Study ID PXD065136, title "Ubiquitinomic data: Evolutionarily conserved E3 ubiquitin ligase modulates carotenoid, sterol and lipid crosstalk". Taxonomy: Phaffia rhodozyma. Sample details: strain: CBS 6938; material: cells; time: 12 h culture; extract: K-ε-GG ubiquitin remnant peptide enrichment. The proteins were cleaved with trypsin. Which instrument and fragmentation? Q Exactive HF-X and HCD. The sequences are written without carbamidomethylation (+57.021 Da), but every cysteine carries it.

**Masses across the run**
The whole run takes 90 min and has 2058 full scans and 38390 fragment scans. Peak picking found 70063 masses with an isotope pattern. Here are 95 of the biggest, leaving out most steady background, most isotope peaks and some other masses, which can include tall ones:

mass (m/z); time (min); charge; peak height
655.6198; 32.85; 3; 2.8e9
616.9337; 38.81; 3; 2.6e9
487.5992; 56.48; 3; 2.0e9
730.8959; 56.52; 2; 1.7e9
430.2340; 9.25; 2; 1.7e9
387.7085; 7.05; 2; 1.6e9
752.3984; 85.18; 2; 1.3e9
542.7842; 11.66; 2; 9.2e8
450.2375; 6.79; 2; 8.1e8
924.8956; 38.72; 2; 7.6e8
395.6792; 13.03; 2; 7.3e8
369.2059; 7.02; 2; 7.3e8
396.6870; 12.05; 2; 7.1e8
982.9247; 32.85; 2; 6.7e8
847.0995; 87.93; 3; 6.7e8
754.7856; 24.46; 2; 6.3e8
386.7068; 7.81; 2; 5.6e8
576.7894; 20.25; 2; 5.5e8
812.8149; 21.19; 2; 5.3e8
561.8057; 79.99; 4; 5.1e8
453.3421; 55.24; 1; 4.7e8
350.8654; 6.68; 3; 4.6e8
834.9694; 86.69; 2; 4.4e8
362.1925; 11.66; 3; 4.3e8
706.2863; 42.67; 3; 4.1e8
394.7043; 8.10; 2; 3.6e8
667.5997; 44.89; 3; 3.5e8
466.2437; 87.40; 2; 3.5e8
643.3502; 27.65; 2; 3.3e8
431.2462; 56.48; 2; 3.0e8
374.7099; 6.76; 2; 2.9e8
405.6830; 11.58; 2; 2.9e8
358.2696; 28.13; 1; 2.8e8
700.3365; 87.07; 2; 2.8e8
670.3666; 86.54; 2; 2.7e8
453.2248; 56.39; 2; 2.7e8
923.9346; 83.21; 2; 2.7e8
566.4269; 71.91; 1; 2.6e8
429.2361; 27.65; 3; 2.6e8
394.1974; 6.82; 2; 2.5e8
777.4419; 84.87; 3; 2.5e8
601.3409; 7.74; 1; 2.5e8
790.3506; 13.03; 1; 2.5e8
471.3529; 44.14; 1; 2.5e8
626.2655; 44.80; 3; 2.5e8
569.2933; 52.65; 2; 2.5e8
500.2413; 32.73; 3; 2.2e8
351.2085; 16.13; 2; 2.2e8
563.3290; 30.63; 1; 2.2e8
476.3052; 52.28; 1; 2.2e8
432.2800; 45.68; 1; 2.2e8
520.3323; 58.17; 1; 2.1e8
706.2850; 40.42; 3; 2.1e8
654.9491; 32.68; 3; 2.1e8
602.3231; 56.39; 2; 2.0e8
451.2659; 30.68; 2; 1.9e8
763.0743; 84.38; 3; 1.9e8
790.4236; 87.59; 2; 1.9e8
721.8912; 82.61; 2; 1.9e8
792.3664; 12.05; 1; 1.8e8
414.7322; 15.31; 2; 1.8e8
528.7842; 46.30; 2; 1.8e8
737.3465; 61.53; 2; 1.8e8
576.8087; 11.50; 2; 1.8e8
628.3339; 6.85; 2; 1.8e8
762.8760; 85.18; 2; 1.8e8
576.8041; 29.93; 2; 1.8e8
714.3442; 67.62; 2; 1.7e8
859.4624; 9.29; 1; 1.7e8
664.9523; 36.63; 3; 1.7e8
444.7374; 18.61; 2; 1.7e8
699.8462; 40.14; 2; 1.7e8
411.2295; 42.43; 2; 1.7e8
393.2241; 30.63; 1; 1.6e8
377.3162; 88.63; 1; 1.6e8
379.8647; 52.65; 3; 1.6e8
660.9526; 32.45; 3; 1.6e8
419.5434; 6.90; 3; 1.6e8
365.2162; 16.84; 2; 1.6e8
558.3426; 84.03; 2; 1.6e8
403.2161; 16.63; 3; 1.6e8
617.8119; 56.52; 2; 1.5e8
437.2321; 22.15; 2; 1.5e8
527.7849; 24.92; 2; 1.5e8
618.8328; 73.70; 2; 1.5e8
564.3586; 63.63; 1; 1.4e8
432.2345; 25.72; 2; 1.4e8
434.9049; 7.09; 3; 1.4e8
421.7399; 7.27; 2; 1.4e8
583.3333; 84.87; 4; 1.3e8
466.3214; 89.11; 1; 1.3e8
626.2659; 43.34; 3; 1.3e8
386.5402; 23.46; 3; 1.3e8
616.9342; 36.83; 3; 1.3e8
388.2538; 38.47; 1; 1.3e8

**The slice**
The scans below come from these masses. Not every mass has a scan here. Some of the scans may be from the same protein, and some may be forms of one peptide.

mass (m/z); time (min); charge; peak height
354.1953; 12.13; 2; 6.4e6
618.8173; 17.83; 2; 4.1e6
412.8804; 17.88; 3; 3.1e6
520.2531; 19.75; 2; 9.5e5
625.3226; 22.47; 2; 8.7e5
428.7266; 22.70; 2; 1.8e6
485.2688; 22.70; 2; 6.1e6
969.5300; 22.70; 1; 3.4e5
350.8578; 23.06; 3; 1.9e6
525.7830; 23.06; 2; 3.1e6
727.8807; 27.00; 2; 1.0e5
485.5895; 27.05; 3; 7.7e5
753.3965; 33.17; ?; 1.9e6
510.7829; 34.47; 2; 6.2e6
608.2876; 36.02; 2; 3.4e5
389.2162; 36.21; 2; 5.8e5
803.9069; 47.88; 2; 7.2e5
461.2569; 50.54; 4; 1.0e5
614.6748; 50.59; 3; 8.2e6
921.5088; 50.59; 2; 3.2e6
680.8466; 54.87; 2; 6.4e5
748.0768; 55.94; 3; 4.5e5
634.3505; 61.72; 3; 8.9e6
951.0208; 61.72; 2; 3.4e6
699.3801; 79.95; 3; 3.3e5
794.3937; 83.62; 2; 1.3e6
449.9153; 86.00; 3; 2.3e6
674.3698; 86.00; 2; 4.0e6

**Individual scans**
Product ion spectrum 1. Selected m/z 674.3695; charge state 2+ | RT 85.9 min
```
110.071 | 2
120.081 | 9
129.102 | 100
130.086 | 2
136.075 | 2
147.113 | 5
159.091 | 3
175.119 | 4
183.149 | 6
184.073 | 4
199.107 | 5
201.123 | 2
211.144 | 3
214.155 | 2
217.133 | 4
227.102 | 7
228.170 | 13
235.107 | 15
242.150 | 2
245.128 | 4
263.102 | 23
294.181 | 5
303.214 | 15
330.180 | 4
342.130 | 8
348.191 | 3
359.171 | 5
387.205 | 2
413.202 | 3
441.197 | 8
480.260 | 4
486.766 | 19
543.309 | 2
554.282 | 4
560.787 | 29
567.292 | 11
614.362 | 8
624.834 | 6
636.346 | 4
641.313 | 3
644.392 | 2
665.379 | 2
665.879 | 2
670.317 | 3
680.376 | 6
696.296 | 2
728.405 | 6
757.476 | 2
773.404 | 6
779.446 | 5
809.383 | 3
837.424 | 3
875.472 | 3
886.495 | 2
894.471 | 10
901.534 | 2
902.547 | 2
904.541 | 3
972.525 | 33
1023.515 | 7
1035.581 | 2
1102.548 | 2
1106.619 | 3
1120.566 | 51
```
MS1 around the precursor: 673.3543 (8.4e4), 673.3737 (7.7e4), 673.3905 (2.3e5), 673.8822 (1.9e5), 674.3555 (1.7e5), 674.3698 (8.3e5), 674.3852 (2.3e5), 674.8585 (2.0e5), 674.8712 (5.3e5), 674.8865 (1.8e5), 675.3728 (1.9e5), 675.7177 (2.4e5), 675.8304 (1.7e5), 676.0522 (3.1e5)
Peak identities:
imm(F)	120.081
y1-H2O	129.102
y1-NH3	130.086
y1	147.113
imm(W)	159.091
b2-NH3	211.144
b2	228.170
y2	294.181
internal PED	342.130
internal ISW	387.205
internal PEDV	441.197
y3	480.260
internal PEDVI	554.282
y9(2+)	560.787
y4	567.292
y10(2+)	624.834
internal PEDVIS	641.313
y5	680.376
y6	779.446
y7	894.471
y8	1023.515
y9-H2O	1102.548
y9	1120.566
Top hit: VKPEDVISWFK [99%]
From: 60s ribosomal protein l11 (A0A0F7SPJ2, Phaffia rhodozyma)
Probably co-isolated: QLAMFLMLKPR (2+, m/z 674.38): y1 175.119, b2 242.150, y5 644.392, y6 757.476, y7 904.541, y8 1035.581, y9 1106.619

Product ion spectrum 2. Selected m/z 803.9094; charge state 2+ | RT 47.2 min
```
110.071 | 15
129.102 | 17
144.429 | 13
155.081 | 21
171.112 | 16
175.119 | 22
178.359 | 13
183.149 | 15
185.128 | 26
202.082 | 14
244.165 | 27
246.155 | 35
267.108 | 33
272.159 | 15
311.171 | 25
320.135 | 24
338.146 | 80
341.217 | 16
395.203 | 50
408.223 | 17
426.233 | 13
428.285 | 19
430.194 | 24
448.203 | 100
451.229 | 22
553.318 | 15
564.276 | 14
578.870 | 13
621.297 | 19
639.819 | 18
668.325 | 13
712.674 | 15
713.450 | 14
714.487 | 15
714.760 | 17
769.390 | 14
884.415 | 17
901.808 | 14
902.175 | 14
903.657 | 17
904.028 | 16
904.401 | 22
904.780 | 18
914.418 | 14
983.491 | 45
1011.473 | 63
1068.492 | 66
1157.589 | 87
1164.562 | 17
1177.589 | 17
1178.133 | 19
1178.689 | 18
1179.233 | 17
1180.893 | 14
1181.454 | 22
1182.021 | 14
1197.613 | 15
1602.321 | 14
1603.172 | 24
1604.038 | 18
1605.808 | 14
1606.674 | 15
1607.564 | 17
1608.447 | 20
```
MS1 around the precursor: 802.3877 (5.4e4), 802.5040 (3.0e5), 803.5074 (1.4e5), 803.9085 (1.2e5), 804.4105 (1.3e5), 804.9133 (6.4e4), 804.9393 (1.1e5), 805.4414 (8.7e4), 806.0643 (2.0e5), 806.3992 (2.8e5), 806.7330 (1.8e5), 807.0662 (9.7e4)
Peak identities: none
Top hit: none found

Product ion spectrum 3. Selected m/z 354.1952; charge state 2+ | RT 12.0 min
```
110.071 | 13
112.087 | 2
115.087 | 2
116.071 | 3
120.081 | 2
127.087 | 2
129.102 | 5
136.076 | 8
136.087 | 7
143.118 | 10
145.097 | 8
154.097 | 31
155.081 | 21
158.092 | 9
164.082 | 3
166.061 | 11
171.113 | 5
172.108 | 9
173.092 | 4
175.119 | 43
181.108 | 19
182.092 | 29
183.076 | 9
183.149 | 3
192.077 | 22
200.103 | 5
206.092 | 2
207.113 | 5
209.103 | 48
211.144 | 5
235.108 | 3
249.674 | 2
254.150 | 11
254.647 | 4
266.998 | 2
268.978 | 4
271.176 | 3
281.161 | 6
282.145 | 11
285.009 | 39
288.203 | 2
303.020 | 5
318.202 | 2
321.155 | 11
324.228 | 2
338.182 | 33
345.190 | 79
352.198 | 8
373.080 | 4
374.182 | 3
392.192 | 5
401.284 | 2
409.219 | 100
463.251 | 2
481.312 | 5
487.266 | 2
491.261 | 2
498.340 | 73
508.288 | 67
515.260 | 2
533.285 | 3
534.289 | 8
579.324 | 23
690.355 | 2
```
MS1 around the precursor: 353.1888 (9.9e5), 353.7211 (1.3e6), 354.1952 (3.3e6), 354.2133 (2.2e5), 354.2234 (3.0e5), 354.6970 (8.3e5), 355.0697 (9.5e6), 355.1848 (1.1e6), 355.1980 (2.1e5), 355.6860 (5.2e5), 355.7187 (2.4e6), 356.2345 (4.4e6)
Peak identities: none
Top hit: not identified

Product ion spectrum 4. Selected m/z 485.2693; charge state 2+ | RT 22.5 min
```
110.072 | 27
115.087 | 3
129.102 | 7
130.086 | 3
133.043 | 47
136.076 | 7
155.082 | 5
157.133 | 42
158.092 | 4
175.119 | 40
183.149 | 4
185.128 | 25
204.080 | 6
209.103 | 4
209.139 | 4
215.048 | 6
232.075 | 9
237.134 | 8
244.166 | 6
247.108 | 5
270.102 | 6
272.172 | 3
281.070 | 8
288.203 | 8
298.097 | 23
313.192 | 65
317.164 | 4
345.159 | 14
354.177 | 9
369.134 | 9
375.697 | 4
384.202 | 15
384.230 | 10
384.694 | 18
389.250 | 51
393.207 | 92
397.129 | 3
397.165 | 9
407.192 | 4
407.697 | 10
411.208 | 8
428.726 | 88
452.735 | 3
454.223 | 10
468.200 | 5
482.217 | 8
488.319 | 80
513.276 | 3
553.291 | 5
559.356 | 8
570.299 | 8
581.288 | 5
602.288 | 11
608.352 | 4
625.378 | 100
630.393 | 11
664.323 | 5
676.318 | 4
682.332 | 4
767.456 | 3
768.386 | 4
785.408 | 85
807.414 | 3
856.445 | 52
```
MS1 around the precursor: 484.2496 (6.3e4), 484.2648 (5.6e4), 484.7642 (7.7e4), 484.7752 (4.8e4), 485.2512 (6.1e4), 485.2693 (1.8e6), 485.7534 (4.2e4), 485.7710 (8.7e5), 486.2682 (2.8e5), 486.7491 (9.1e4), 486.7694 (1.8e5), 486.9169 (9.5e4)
Peak identities:
imm(H)	110.072
imm(C(cam))	133.043
a2	157.133
y1-NH3	158.092
y1	175.119
b2	185.128
internal AC-CO	204.080
internal HV-CO	209.139
internal AC	232.075
internal HV	237.134
internal CH-CO	270.102
y2	288.203
internal CH	298.097
y5(2+)	313.192
a3	317.164
b3	345.159
internal ACH	369.134
y6-H2O(2+)	384.202
y6-NH3(2+)	384.694
y3	389.250
y6(2+)	393.207
internal CHV	397.165
y7(2+)	428.726
a4	454.223
internal ACHV	468.200
b4	482.217
y4	488.319
a5	553.291
b5	581.288
y5-NH3	608.352
y5	625.378
b6-H2O	664.323
b6	682.332
y6-NH3	768.386
y6	785.408
y7	856.445
Top hit: IACHVTIR [99%]
From: 60s ribosomal protein l11 (A0A0F7SPJ2, Phaffia rhodozyma)

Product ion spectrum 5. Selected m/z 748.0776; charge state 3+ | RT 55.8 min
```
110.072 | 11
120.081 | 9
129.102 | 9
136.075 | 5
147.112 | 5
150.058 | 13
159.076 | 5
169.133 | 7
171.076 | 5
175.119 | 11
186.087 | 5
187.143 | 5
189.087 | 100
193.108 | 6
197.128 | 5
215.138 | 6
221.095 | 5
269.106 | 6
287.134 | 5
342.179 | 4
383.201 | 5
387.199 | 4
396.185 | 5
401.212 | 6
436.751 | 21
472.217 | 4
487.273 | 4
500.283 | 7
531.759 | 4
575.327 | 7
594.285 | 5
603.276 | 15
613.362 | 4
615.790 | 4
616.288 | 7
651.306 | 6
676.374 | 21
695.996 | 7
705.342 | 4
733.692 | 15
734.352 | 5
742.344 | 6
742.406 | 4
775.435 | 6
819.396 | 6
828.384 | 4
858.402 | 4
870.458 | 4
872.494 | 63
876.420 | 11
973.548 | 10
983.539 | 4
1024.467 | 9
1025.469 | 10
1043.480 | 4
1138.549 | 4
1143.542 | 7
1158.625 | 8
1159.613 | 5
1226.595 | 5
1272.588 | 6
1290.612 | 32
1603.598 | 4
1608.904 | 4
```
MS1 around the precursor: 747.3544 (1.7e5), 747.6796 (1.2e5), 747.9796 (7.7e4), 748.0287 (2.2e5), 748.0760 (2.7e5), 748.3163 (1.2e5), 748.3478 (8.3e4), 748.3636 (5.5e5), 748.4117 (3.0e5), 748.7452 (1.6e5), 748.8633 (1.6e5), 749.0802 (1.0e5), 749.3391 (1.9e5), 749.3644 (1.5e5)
Peak identities:
b2	159.076
y1	175.119
internal TGQ	287.134
b3-H2O	383.201
b3	401.212
y7(2+)	436.751
y8(2+)	487.273
b4	500.283
y4	575.327
b5	613.362
y5	676.374
b6	742.406
y6	775.435
b7	870.458
y7	872.494
y8	973.548
b8	983.539
y10	1158.625
Top hit: ASK[GG]VLEQLTGQTPVTSK[GG]AR [90%]
From: 60s ribosomal protein l11 (A0A0F7SPJ2, Phaffia rhodozyma)

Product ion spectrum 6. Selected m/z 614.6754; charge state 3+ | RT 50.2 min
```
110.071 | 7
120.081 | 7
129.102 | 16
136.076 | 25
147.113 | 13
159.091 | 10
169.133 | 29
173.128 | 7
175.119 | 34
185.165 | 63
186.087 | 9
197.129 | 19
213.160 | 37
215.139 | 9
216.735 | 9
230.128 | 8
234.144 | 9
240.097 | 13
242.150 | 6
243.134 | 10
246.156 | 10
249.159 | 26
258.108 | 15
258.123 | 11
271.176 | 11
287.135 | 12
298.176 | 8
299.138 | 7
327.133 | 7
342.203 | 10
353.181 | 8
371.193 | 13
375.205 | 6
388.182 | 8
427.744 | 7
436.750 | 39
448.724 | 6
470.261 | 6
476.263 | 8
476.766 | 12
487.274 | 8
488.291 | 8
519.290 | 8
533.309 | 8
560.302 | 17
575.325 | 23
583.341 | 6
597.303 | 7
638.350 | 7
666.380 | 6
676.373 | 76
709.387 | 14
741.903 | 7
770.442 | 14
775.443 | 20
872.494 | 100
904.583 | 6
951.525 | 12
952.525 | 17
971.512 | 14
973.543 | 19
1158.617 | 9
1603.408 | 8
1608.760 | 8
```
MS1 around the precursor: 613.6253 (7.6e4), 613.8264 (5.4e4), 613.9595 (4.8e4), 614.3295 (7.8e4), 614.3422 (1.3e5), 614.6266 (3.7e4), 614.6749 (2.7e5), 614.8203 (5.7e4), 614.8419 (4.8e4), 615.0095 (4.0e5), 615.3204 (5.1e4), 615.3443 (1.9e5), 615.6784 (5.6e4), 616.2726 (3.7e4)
Relative to scan 5, this peptide measures about 400.21 Da lighter. The peaks in common include that scan's y4, y5, y6, y7, y7(2+), y8, y8(2+) and y10. Shifted by that mass: scan 5's b5 to 213.160 (b2 here), b6 to 342.203 (b3 here), b7 to 470.261 (b4 here), b8 to 583.341 (b5 here).
Peak identities:
internal PV-CO	169.133
y1	175.119
a2	185.165
internal GQ	186.087
internal PV	197.129
b2	213.160
internal LT	215.139
internal EQ-H2O	240.097
internal QL	242.150
internal LE	243.134
y2	246.156
internal EQ	258.108
internal TGQ	287.135
internal TPV	298.176
b3	342.203
internal LEQ-H2O	353.181
internal LEQ	371.193
internal TGQT	388.182
y7-H2O(2+)	427.744
y7(2+)	436.750
b4	470.261
y8(2+)	487.274
y3	488.291
y4	575.325
b5	583.341
b6-H2O	666.380
y5	676.373
y13-H2O(2+)	741.903
y6	775.443
y7	872.494
y8	973.543
y10	1158.617
Top hit: VLEQLTGQTPVTSK[GG]AR [99%]
From: 60s ribosomal protein l11 (A0A0F7SPJ2, Phaffia rhodozyma)

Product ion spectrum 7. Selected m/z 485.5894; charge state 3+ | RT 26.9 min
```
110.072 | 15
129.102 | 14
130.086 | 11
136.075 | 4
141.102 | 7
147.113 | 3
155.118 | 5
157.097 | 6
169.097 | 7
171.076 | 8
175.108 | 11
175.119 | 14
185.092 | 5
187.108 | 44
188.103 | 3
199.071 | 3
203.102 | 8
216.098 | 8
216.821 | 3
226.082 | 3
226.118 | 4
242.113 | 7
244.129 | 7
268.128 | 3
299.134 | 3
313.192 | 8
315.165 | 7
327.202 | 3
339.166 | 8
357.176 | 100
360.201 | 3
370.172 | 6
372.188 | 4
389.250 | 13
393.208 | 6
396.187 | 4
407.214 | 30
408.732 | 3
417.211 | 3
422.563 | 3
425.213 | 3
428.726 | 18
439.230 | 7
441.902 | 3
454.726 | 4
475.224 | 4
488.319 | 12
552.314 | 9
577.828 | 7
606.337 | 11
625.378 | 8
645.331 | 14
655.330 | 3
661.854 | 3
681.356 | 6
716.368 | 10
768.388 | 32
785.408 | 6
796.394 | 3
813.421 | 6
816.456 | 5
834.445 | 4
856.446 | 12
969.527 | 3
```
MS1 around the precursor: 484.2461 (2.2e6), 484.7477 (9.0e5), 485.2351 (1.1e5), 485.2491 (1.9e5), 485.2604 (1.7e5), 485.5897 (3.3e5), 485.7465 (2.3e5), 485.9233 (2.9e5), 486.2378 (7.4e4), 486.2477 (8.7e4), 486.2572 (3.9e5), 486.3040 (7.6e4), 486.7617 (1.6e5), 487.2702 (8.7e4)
Relative to scan 4, this peptide measures about 485.22 Da heavier. The peaks in common include that scan's y3, y4, y5, y5(2+), y6, y6(2+), y7 and y7(2+).
Peak identities:
imm(H)	110.072
y1	175.119
a2	216.098
b2-H2O	226.082
y5(2+)	313.192
y3	389.250
y6(2+)	393.208
y7(2+)	428.726
y4	488.319
y9(2+)	606.337
y5	625.378
y10-H2O(2+)	661.854
y6-NH3	768.388
y6	785.408
y7	856.446
y8	969.527
Top hit: NEK[GG]IACHVTIR [99%]
From: 60s ribosomal protein l11 (A0A0F7SPJ2, Phaffia rhodozyma)

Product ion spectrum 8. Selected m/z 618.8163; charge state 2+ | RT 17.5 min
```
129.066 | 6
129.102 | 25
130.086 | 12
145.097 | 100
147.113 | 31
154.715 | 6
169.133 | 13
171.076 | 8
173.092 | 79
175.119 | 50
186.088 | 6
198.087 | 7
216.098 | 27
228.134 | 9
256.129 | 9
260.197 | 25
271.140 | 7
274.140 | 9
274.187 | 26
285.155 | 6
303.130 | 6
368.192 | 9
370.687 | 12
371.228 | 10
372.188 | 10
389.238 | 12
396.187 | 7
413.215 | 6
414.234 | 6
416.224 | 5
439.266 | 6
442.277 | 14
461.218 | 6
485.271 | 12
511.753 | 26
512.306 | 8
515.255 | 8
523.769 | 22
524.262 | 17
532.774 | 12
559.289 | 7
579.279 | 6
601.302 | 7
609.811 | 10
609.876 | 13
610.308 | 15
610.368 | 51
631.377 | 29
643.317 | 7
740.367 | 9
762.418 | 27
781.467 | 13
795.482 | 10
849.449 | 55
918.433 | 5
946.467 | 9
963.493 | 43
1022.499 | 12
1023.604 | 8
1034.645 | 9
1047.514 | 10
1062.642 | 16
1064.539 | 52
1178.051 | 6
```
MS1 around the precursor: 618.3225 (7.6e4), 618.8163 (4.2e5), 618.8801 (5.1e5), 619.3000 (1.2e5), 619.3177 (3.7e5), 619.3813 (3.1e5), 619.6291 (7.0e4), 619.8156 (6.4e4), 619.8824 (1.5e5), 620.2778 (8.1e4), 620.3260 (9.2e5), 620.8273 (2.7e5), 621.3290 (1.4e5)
Peak identities:
y1-H2O	129.102
y1-NH3	130.086
a2	145.097
y1	147.113
b2	173.092
internal TN-H2O	198.087
internal TN	216.098
b3-H2O	256.129
y2	260.197
b3	274.140
internal TNS	303.130
y3-H2O	371.228
internal K[GG]E	372.188
y3	389.238
y6-H2O(2+)	416.224
internal SMK[GG]	461.218
internal K[GG]EL	485.271
y8-H2O(2+)	523.769
y8-NH3(2+)	524.262
y8(2+)	532.774
y9-H2O(2+)	559.289
parent-H2O(2+)	609.811
parent-NH3(2+)	610.308
y4	631.377
y5	762.418
y6	849.449
y7-NH3	946.467
y7	963.493
y8-NH3	1047.514
y8	1064.539
Top hit: TATNSMK[GG]ELK [99%]
From: 60s ribosomal protein l11 (A0A0F7SPJ2, Phaffia rhodozyma)

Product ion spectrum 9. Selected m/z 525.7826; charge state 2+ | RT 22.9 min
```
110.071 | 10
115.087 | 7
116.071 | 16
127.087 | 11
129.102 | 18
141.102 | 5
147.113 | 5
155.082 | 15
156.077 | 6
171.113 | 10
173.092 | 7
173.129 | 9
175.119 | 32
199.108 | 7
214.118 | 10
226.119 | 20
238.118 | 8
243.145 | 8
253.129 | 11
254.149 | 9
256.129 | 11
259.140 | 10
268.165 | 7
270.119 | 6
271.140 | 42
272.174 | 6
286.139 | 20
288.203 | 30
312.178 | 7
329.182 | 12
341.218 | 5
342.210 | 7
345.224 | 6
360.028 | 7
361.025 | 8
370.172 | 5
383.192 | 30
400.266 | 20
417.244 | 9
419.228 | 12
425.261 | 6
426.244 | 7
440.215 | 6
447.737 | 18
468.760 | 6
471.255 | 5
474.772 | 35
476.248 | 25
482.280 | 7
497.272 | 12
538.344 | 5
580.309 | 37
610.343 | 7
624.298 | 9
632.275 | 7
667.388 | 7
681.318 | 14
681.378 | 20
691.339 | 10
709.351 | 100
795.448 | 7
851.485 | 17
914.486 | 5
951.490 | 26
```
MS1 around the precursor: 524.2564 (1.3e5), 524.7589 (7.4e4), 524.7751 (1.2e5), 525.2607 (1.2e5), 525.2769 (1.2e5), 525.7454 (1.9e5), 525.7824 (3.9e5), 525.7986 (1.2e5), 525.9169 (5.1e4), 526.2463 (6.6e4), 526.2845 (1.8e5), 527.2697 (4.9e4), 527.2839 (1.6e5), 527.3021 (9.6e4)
Peak identities:
y1	175.119
y2	288.203
b2	342.210
y3	417.244
b3	471.255
y6(2+)	476.248
y4	580.309
y5-H2O	691.339
y5	709.351
y6	951.490
Top hit: VK[GG]EYELR [99%]
From: 60s ribosomal protein l11 (A0A0F7SPJ2, Phaffia rhodozyma)

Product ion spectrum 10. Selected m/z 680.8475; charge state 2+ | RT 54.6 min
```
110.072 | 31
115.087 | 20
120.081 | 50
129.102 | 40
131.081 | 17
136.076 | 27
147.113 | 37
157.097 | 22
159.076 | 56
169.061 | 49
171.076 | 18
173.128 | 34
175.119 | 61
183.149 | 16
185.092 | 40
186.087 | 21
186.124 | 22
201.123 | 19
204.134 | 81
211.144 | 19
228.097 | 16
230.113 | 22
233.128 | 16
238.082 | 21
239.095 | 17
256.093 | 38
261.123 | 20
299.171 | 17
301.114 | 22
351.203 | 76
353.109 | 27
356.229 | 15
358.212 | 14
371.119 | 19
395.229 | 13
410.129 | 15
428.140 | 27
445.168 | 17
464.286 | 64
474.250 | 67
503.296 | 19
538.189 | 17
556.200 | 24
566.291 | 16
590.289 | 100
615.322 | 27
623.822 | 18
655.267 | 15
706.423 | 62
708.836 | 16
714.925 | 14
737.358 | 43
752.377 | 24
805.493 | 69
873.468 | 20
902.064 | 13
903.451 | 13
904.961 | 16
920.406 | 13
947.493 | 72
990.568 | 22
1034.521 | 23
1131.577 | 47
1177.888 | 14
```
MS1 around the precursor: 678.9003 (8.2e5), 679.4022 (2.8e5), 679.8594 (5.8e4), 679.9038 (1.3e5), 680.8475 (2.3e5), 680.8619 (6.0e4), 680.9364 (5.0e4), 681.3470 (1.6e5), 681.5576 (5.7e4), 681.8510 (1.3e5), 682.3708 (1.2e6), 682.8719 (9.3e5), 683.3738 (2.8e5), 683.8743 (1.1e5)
Peak identities:
imm(F)	120.081
a2	131.081
b2	159.076
y1	175.119
b3	230.113
internal PLF	358.212
internal PSPL	395.229
y9(2+)	474.250
y11(2+)	566.291
y6	590.289
y7	737.358
y9	947.493
y10	1034.521
y11	1131.577
Top hit: SAAPSPLFPSSSGR [95%]
From: Transmembrane protein (A0A0F7SLC6, Phaffia rhodozyma)

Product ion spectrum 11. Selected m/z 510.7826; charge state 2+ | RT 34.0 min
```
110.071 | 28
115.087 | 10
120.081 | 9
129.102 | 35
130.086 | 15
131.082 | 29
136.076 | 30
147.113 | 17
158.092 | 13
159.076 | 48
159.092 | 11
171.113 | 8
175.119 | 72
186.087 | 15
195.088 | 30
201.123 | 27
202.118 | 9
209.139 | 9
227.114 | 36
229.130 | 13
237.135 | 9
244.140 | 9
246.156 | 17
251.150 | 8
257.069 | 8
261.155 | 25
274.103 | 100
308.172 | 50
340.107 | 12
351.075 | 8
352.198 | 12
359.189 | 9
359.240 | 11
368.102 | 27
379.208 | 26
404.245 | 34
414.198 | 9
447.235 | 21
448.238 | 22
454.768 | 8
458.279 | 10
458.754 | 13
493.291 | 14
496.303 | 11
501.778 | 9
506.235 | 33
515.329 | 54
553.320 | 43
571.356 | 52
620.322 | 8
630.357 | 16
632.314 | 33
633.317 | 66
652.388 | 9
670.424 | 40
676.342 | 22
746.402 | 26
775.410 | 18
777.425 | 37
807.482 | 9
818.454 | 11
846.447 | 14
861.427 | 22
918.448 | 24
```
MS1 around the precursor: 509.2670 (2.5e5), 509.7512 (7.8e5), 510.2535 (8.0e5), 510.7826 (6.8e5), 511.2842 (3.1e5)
Peak identities:
imm(F)	120.081
y1-NH3	158.092
y1	175.119
b2-NH3	227.114
y2-NH3	229.130
b2	244.140
y2	246.156
y8-NH3(2+)	458.754
parent-H2O(2+)	501.778
b4	506.235
y5	515.329
y6	630.357
b6	676.342
b7	775.410
y7	777.425
a8	818.454
b8	846.447
Top hit: SRFDGIVAR [99%]
From: 60s ribosomal protein l11 (A0A0F7SPJ2, Phaffia rhodozyma)

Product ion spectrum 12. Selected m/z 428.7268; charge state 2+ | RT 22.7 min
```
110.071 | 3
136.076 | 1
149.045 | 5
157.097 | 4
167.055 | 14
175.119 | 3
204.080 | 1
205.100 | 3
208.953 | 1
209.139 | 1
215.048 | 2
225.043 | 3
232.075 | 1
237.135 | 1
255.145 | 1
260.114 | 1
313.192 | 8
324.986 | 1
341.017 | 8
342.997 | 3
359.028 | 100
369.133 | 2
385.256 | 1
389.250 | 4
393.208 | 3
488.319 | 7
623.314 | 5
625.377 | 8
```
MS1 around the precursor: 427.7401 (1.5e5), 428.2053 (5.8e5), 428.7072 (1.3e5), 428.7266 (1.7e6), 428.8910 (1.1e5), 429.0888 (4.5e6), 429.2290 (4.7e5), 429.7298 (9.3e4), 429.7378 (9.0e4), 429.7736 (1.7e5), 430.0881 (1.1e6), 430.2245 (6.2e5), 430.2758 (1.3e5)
Relative to scan 4, the neutral mass is about 113.08 Da lighter. The two peak together, so the shorter may have broken off the longer in the ion source. The peaks in common include that scan's y1, y3, y4, y5, y5(2+) and y6(2+). Shifted by that mass: that scan's b3 to 232.075 (b2 here), b4 to 369.133 (b3 here).
Peak identities:
imm(H)	110.071
y1	175.119
a2	204.080
b2	232.075
y5(2+)	313.192
b3	369.133
y3	389.250
y6(2+)	393.208
y4	488.319
y5	625.377
Top hit: ACHVTIR [99%]
From: 60s ribosomal protein l11 (A0A0F7SPJ2, Phaffia rhodozyma)

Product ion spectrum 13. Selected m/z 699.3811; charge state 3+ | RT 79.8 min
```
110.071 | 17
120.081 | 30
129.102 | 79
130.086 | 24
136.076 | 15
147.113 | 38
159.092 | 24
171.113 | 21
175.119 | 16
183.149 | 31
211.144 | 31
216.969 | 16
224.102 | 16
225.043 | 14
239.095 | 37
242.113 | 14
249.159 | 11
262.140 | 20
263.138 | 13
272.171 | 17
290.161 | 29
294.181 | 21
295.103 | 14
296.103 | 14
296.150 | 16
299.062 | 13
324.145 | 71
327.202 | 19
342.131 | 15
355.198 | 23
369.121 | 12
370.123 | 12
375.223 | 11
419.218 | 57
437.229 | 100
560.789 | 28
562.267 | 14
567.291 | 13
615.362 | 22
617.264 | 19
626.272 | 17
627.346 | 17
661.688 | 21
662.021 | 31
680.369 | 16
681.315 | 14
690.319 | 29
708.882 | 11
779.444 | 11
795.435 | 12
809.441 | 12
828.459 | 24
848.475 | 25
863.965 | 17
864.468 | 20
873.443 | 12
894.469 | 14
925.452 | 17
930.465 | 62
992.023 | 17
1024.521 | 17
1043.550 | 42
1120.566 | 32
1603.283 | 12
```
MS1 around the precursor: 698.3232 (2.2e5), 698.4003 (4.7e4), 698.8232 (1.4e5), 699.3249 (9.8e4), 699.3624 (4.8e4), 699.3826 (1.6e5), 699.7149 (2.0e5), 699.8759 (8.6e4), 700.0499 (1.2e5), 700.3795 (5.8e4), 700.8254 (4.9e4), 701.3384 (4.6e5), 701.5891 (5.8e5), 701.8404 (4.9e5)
Against scan 1, this peptide measures about 748.40 Da heavier. Recurring here: scan 1's y1, y2, y4, y5, y6, y7, y9 and y9(2+).
Peak identities:
imm(H)	110.071
imm(F)	120.081
y1-H2O	129.102
y1-NH3	130.086
y1	147.113
imm(W)	159.092
b2	171.113
y2	294.181
internal PED	342.131
y9(2+)	560.789
y4	567.291
y16(3+)	661.688
y16(3+)+i	662.021
y5	680.369
b12(2+)	708.882
y6	779.444
y12(2+)	795.435
b7	848.475
y13(2+)	863.965
y13(2+)+i	864.468
y7	894.469
y16(2+)	992.023
y9	1120.566
Top hit: IGAQHK[GG]VKPEDVISWFK [98%]
From: 60s ribosomal protein l11 (A0A0F7SPJ2, Phaffia rhodozyma)
Probably co-isolated: GSPIIGEEPFVPR (2+, m/z 699.38): y1 175.119, b3 242.113, y2 272.171, b4 355.198, y5 615.362, y7 873.443, y8 930.465, y9 1043.550

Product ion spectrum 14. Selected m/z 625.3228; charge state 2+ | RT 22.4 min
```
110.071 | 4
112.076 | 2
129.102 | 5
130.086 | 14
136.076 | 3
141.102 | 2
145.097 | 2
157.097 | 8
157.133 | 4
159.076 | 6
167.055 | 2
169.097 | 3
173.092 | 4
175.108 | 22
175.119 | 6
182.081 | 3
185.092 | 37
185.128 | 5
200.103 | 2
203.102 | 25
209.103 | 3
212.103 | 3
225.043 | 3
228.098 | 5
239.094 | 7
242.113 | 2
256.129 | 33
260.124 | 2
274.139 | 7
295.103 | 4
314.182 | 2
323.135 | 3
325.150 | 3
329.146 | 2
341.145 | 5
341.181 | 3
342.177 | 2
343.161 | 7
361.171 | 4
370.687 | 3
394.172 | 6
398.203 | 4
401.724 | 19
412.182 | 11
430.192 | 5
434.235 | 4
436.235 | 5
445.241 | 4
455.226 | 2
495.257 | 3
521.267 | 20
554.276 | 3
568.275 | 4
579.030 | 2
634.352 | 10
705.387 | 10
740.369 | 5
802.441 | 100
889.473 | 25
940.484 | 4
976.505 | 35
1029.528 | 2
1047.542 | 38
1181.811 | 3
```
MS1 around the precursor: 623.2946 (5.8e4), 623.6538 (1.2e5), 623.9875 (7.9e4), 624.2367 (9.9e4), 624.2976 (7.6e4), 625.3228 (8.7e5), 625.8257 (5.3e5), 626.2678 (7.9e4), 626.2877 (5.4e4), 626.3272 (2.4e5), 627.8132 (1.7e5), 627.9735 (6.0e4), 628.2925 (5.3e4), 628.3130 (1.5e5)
Peak identities:
internal PA-CO	141.102
internal TA-CO	145.097
internal AI-CO	157.133
internal AS	159.076
internal PA	169.097
internal TA	173.092
a2	175.108
y1	175.119
b2-H2O	185.092
internal AI	185.128
b2	203.102
internal TAS-H2O	242.113
b3-H2O	256.129
internal TAS	260.124
b3	274.139
b4-H2O	343.161
b4	361.171
y8(2+)	401.724
b5-H2O	430.192
y4	434.235
y9-H2O(2+)	436.235
y9(2+)	445.241
y5	521.267
y6	634.352
y7	705.387
y8	802.441
y9	889.473
y10	976.505
y11-H2O	1029.528
y11	1047.542
Top hit: TTASSPAISTASR [99%]
From: Telomere maintenance protein (A0A0F7SP75, Phaffia rhodozyma)

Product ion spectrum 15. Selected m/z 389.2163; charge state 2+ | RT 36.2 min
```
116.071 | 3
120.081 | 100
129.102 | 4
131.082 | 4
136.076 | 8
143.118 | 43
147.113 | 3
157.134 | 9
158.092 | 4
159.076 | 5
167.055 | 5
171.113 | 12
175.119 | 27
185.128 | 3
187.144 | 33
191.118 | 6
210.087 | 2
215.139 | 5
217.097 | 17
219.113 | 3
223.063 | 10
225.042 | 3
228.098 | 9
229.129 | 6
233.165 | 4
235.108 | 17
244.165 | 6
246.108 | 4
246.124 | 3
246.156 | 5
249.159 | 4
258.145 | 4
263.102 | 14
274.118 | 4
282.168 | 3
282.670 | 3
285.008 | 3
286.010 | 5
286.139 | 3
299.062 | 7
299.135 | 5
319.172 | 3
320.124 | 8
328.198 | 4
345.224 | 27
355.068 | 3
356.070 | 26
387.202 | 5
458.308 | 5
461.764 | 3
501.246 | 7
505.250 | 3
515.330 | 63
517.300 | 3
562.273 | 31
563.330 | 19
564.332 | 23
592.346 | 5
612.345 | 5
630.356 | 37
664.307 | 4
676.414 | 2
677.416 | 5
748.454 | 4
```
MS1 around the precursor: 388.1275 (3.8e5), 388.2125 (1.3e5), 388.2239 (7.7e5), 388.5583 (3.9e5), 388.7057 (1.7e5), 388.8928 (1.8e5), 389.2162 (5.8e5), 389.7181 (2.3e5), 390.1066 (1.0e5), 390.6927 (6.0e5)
Compared with scan 11, this peptide measures about 243.13 Da lighter. Shared peaks include that scan's y1, y2, y5 and y6. Shifted by that mass: scan 11's b4 to 263.102 (b2 here).
Peak identities:
imm(F)	120.081
internal GI-CO	143.118
y1-NH3	158.092
internal GI	171.113
y1	175.119
y2-NH3	229.129
a2	235.108
y2	246.156
b2	263.102
internal DGI	286.139
b3	320.124
y3-NH3	328.198
y3	345.224
y4	458.308
y5	515.330
y6-H2O	612.345
y6	630.356
Top hit: FDGIVAR [99%]
From: 60s ribosomal protein l11 (A0A0F7SPJ2, Phaffia rhodozyma)

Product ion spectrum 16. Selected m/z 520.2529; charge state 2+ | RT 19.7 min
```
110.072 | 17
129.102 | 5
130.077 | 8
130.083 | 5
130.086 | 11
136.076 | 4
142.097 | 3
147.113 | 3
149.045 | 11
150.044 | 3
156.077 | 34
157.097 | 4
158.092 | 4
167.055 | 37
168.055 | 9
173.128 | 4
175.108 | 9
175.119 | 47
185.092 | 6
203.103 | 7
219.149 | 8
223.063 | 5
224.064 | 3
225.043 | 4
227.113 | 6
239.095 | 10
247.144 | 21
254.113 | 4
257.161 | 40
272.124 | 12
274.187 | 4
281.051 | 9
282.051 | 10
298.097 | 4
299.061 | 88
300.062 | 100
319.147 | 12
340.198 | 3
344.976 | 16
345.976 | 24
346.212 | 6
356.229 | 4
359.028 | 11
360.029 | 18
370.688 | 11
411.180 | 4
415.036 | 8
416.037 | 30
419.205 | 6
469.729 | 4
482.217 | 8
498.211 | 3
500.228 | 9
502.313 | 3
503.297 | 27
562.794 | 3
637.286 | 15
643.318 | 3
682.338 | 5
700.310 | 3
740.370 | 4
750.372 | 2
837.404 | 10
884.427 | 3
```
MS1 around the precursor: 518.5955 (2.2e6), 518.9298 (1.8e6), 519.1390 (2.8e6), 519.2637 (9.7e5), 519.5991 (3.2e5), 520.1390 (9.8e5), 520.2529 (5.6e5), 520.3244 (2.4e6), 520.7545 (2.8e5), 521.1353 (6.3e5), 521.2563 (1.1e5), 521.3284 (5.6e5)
Peak identities:
imm(H)	110.072
y1	156.077
a2	175.108
b2-H2O	185.092
b2	203.103
y2	227.113
b3-H2O	272.124
y5(2+)	319.147
y3	340.198
y7(2+)	419.205
y8(2+)	469.729
y4-H2O	482.217
y4	500.228
y5	637.286
b6	700.310
y6	750.372
y7	837.404
b8	884.427
Top hit: TTSIHCLAH [99%]
From: Replication factor C subunit 4 (A0A0F7SGF5, Phaffia rhodozyma)

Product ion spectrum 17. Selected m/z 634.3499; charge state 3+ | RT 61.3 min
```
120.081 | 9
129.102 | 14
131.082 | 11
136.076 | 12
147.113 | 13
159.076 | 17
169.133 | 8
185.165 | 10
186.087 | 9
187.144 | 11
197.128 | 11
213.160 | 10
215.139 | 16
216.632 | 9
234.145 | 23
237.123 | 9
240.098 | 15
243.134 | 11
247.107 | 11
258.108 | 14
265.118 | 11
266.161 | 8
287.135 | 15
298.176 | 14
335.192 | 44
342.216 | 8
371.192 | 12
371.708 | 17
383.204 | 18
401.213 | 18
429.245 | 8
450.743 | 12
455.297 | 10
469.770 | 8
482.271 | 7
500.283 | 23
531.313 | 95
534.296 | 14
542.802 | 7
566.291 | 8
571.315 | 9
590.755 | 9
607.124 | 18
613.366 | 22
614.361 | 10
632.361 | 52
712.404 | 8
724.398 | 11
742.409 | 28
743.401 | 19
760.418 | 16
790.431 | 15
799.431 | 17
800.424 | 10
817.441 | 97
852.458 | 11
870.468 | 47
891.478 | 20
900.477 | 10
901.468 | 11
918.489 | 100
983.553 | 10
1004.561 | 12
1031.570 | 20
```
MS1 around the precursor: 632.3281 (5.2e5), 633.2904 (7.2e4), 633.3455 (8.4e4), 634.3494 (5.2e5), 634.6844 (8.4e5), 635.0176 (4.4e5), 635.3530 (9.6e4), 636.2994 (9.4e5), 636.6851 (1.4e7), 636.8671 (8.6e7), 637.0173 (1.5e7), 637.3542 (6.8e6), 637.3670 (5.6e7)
Against scan 5, this peptide measures about 341.18 Da lighter. Recurring here: that scan's b2, b3, b4, b5, b6, b7 and b8. Shifted by that mass, divided by the ion's charge: that scan's y4 to 234.145 (y2 here), y5 to 335.192 (y3 here), y7 to 531.313 (y5 here), y7(2+) to 266.161 (y5(2+) here), y8 to 632.361 (y6 here).
Peak identities:
y1-H2O	129.102
a2	131.082
y1	147.113
b2	159.076
internal PV-CO	169.133
internal VL-CO	185.165
internal GQ	186.087
internal LT-CO	187.144
internal PV	197.128
internal VL	213.160
internal LT	215.139
y2	234.145
internal EQ-H2O	240.098
internal LE	243.134
internal EQ	258.108
y5(2+)	266.161
internal TGQ	287.135
internal TPV	298.176
y3	335.192
internal K[GG]V	342.216
internal LEQ	371.192
b6(2+)	371.708
b3-H2O	383.204
b3	401.213
internal SK[GG]V	429.245
y9-H2O(2+)	450.743
internal K[GG]VL	455.297
b4-H2O	482.271
b4	500.283
y5	531.313
b9(2+)	542.802
b10(2+)	571.315
b5	613.366
y6	632.361
b6-H2O	724.398
b6	742.409
y7	760.418
y8-H2O	799.431
y8	817.441
b7-H2O	852.458
b7	870.468
y9-H2O	900.477
y9-NH3	901.468
y9	918.489
b8	983.553
y10	1031.570
Top hit: ASK[GG]VLEQLTGQTPVTSK [99%]
From: 60s ribosomal protein l11 (A0A0F7SPJ2, Phaffia rhodozyma)

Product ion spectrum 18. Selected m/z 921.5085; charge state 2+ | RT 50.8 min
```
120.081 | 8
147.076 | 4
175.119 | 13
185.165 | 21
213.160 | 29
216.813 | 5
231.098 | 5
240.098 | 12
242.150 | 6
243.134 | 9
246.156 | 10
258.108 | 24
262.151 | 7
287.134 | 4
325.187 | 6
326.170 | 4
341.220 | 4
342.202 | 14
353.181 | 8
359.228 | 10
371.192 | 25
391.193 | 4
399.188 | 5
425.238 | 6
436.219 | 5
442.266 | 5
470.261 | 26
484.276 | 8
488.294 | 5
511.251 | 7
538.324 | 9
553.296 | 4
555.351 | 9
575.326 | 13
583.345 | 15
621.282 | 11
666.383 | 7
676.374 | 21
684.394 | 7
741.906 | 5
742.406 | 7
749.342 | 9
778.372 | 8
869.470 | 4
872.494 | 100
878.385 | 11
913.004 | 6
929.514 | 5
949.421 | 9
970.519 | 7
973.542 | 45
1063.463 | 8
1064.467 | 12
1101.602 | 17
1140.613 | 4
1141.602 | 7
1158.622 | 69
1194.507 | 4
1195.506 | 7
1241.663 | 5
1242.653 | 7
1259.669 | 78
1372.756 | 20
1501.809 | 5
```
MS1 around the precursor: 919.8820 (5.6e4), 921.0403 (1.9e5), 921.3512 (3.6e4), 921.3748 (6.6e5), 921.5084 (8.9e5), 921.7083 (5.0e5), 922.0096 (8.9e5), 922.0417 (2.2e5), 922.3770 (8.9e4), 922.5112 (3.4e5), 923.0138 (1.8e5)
Same neutral mass as scan 6, at another charge. The peaks in common include scan 6's y1, y2, y3, y4, y5, y7, y8 and y10.
Peak identities:
y1	175.119
a2	185.165
b2	213.160
internal EQ-H2O	240.098
internal QL	242.150
internal LE	243.134
y2	246.156
internal EQ	258.108
internal TGQ	287.134
b3	342.202
internal LEQ-H2O	353.181
internal LEQ	371.192
a4	442.266
b4	470.261
internal LEQL	484.276
y3	488.294
a5	555.351
y4	575.326
b5	583.345
b6-H2O	666.383
y5	676.374
b6	684.394
y13-H2O(2+)	741.906
y13-H2O(2+)+i	742.406
b8	869.470
y7	872.494
b9	970.519
y8	973.542
y9	1101.602
y10-H2O	1140.613
y10-NH3	1141.602
y10	1158.622
y11-H2O	1241.663
y11-NH3	1242.653
y11	1259.669
y12	1372.756
Top hit: VLEQLTGQTPVTSK[GG]AR [99%]
From: 60s ribosomal protein l11 (A0A0F7SPJ2, Phaffia rhodozyma)

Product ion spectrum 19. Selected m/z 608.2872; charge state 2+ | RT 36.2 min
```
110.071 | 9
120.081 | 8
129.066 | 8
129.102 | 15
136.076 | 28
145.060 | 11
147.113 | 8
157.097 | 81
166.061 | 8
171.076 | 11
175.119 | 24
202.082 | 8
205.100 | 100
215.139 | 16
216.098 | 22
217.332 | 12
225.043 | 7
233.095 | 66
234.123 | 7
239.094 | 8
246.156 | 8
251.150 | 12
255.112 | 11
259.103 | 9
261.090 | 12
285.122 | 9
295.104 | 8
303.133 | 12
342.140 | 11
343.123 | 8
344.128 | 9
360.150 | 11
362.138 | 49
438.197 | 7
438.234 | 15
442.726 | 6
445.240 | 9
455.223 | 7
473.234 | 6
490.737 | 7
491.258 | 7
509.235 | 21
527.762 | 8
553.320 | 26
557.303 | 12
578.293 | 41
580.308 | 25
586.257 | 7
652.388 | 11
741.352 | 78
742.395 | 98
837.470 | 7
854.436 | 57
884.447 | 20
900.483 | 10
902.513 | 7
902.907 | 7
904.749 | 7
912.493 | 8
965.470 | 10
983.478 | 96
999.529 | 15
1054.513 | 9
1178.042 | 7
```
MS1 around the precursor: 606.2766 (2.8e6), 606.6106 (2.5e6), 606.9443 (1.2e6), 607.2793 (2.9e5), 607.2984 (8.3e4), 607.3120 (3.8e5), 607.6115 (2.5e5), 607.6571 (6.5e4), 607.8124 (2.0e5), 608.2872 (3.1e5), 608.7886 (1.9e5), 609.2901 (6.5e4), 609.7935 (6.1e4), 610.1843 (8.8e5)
Peak identities:
imm(Y)	136.076
y1	175.119
internal SN	202.082
a2	205.100
internal NT	216.098
b2	233.095
internal ME	261.090
b3-H2O	344.128
b3	362.138
y4	491.258
y5	578.293
y6	741.352
y7	854.436
y8-H2O	965.470
y8	983.478
Top hit: TMEIYSNTTR [99%]
From: Replication factor C subunit 4 (A0A0F7SGF5, Phaffia rhodozyma)

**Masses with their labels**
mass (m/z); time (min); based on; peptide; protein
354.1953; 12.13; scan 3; unknown; -
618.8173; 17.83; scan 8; TATNSMK[GG]ELK; 60s ribosomal protein l11 (A0A0F7SPJ2)
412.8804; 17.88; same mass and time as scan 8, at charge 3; TATNSMK[GG]ELK; 60s ribosomal protein l11 (A0A0F7SPJ2)
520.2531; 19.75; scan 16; TTSIHCLAH; Replication factor C subunit 4 (A0A0F7SGF5)
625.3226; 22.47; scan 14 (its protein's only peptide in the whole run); TTASSPAISTASR; Telomere maintenance protein (A0A0F7SP75) (rests on one peptide)
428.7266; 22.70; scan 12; ACHVTIR; 60s ribosomal protein l11 (A0A0F7SPJ2)
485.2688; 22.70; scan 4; IACHVTIR; 60s ribosomal protein l11 (A0A0F7SPJ2)
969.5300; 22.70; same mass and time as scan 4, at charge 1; IACHVTIR; 60s ribosomal protein l11 (A0A0F7SPJ2)
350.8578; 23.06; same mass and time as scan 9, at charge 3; VK[GG]EYELR; 60s ribosomal protein l11 (A0A0F7SPJ2)
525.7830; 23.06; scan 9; VK[GG]EYELR; 60s ribosomal protein l11 (A0A0F7SPJ2)
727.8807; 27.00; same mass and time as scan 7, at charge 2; NEK[GG]IACHVTIR; 60s ribosomal protein l11 (A0A0F7SPJ2)
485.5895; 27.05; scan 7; NEK[GG]IACHVTIR; 60s ribosomal protein l11 (A0A0F7SPJ2)
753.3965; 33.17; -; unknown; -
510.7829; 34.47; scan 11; SRFDGIVAR; 60s ribosomal protein l11 (A0A0F7SPJ2)
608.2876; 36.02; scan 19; TMEIYSNTTR; Replication factor C subunit 4 (A0A0F7SGF5)
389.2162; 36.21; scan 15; FDGIVAR; 60s ribosomal protein l11 (A0A0F7SPJ2)
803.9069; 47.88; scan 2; unknown; -
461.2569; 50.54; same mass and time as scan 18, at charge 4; VLEQLTGQTPVTSK[GG]AR; 60s ribosomal protein l11 (A0A0F7SPJ2)
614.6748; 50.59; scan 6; VLEQLTGQTPVTSK[GG]AR; 60s ribosomal protein l11 (A0A0F7SPJ2)
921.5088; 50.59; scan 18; VLEQLTGQTPVTSK[GG]AR; 60s ribosomal protein l11 (A0A0F7SPJ2)
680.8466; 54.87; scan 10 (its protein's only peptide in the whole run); SAAPSPLFPSSSGR; Transmembrane protein (A0A0F7SLC6) (rests on one peptide)
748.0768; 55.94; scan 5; ASK[GG]VLEQLTGQTPVTSK[GG]AR; 60s ribosomal protein l11 (A0A0F7SPJ2)
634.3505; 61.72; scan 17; ASK[GG]VLEQLTGQTPVTSK; 60s ribosomal protein l11 (A0A0F7SPJ2)
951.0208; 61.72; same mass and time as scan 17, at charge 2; ASK[GG]VLEQLTGQTPVTSK; 60s ribosomal protein l11 (A0A0F7SPJ2)
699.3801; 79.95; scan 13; IGAQHK[GG]VKPEDVISWFK; 60s ribosomal protein l11 (A0A0F7SPJ2)
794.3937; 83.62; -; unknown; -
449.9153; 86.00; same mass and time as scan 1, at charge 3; VKPEDVISWFK; 60s ribosomal protein l11 (A0A0F7SPJ2)
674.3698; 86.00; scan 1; VKPEDVISWFK; 60s ribosomal protein l11 (A0A0F7SPJ2)

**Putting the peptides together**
- Scans 1, 4, 5, 6, 7, 8, 9, 11, 12, 13, 15, 17 and 18: 12 peptides of 60s ribosomal protein l11 (A0A0F7SPJ2, Phaffia rhodozyma). These scans cover residues 11-20, 40-58, 69-79, 93-99 and 155-180 of its 180 residues.
- Scans 16 and 19: 2 peptides of Replication factor C subunit 4 (A0A0F7SGF5, Phaffia rhodozyma). These scans cover residues 70-78 and 144-153 of its 344 residues.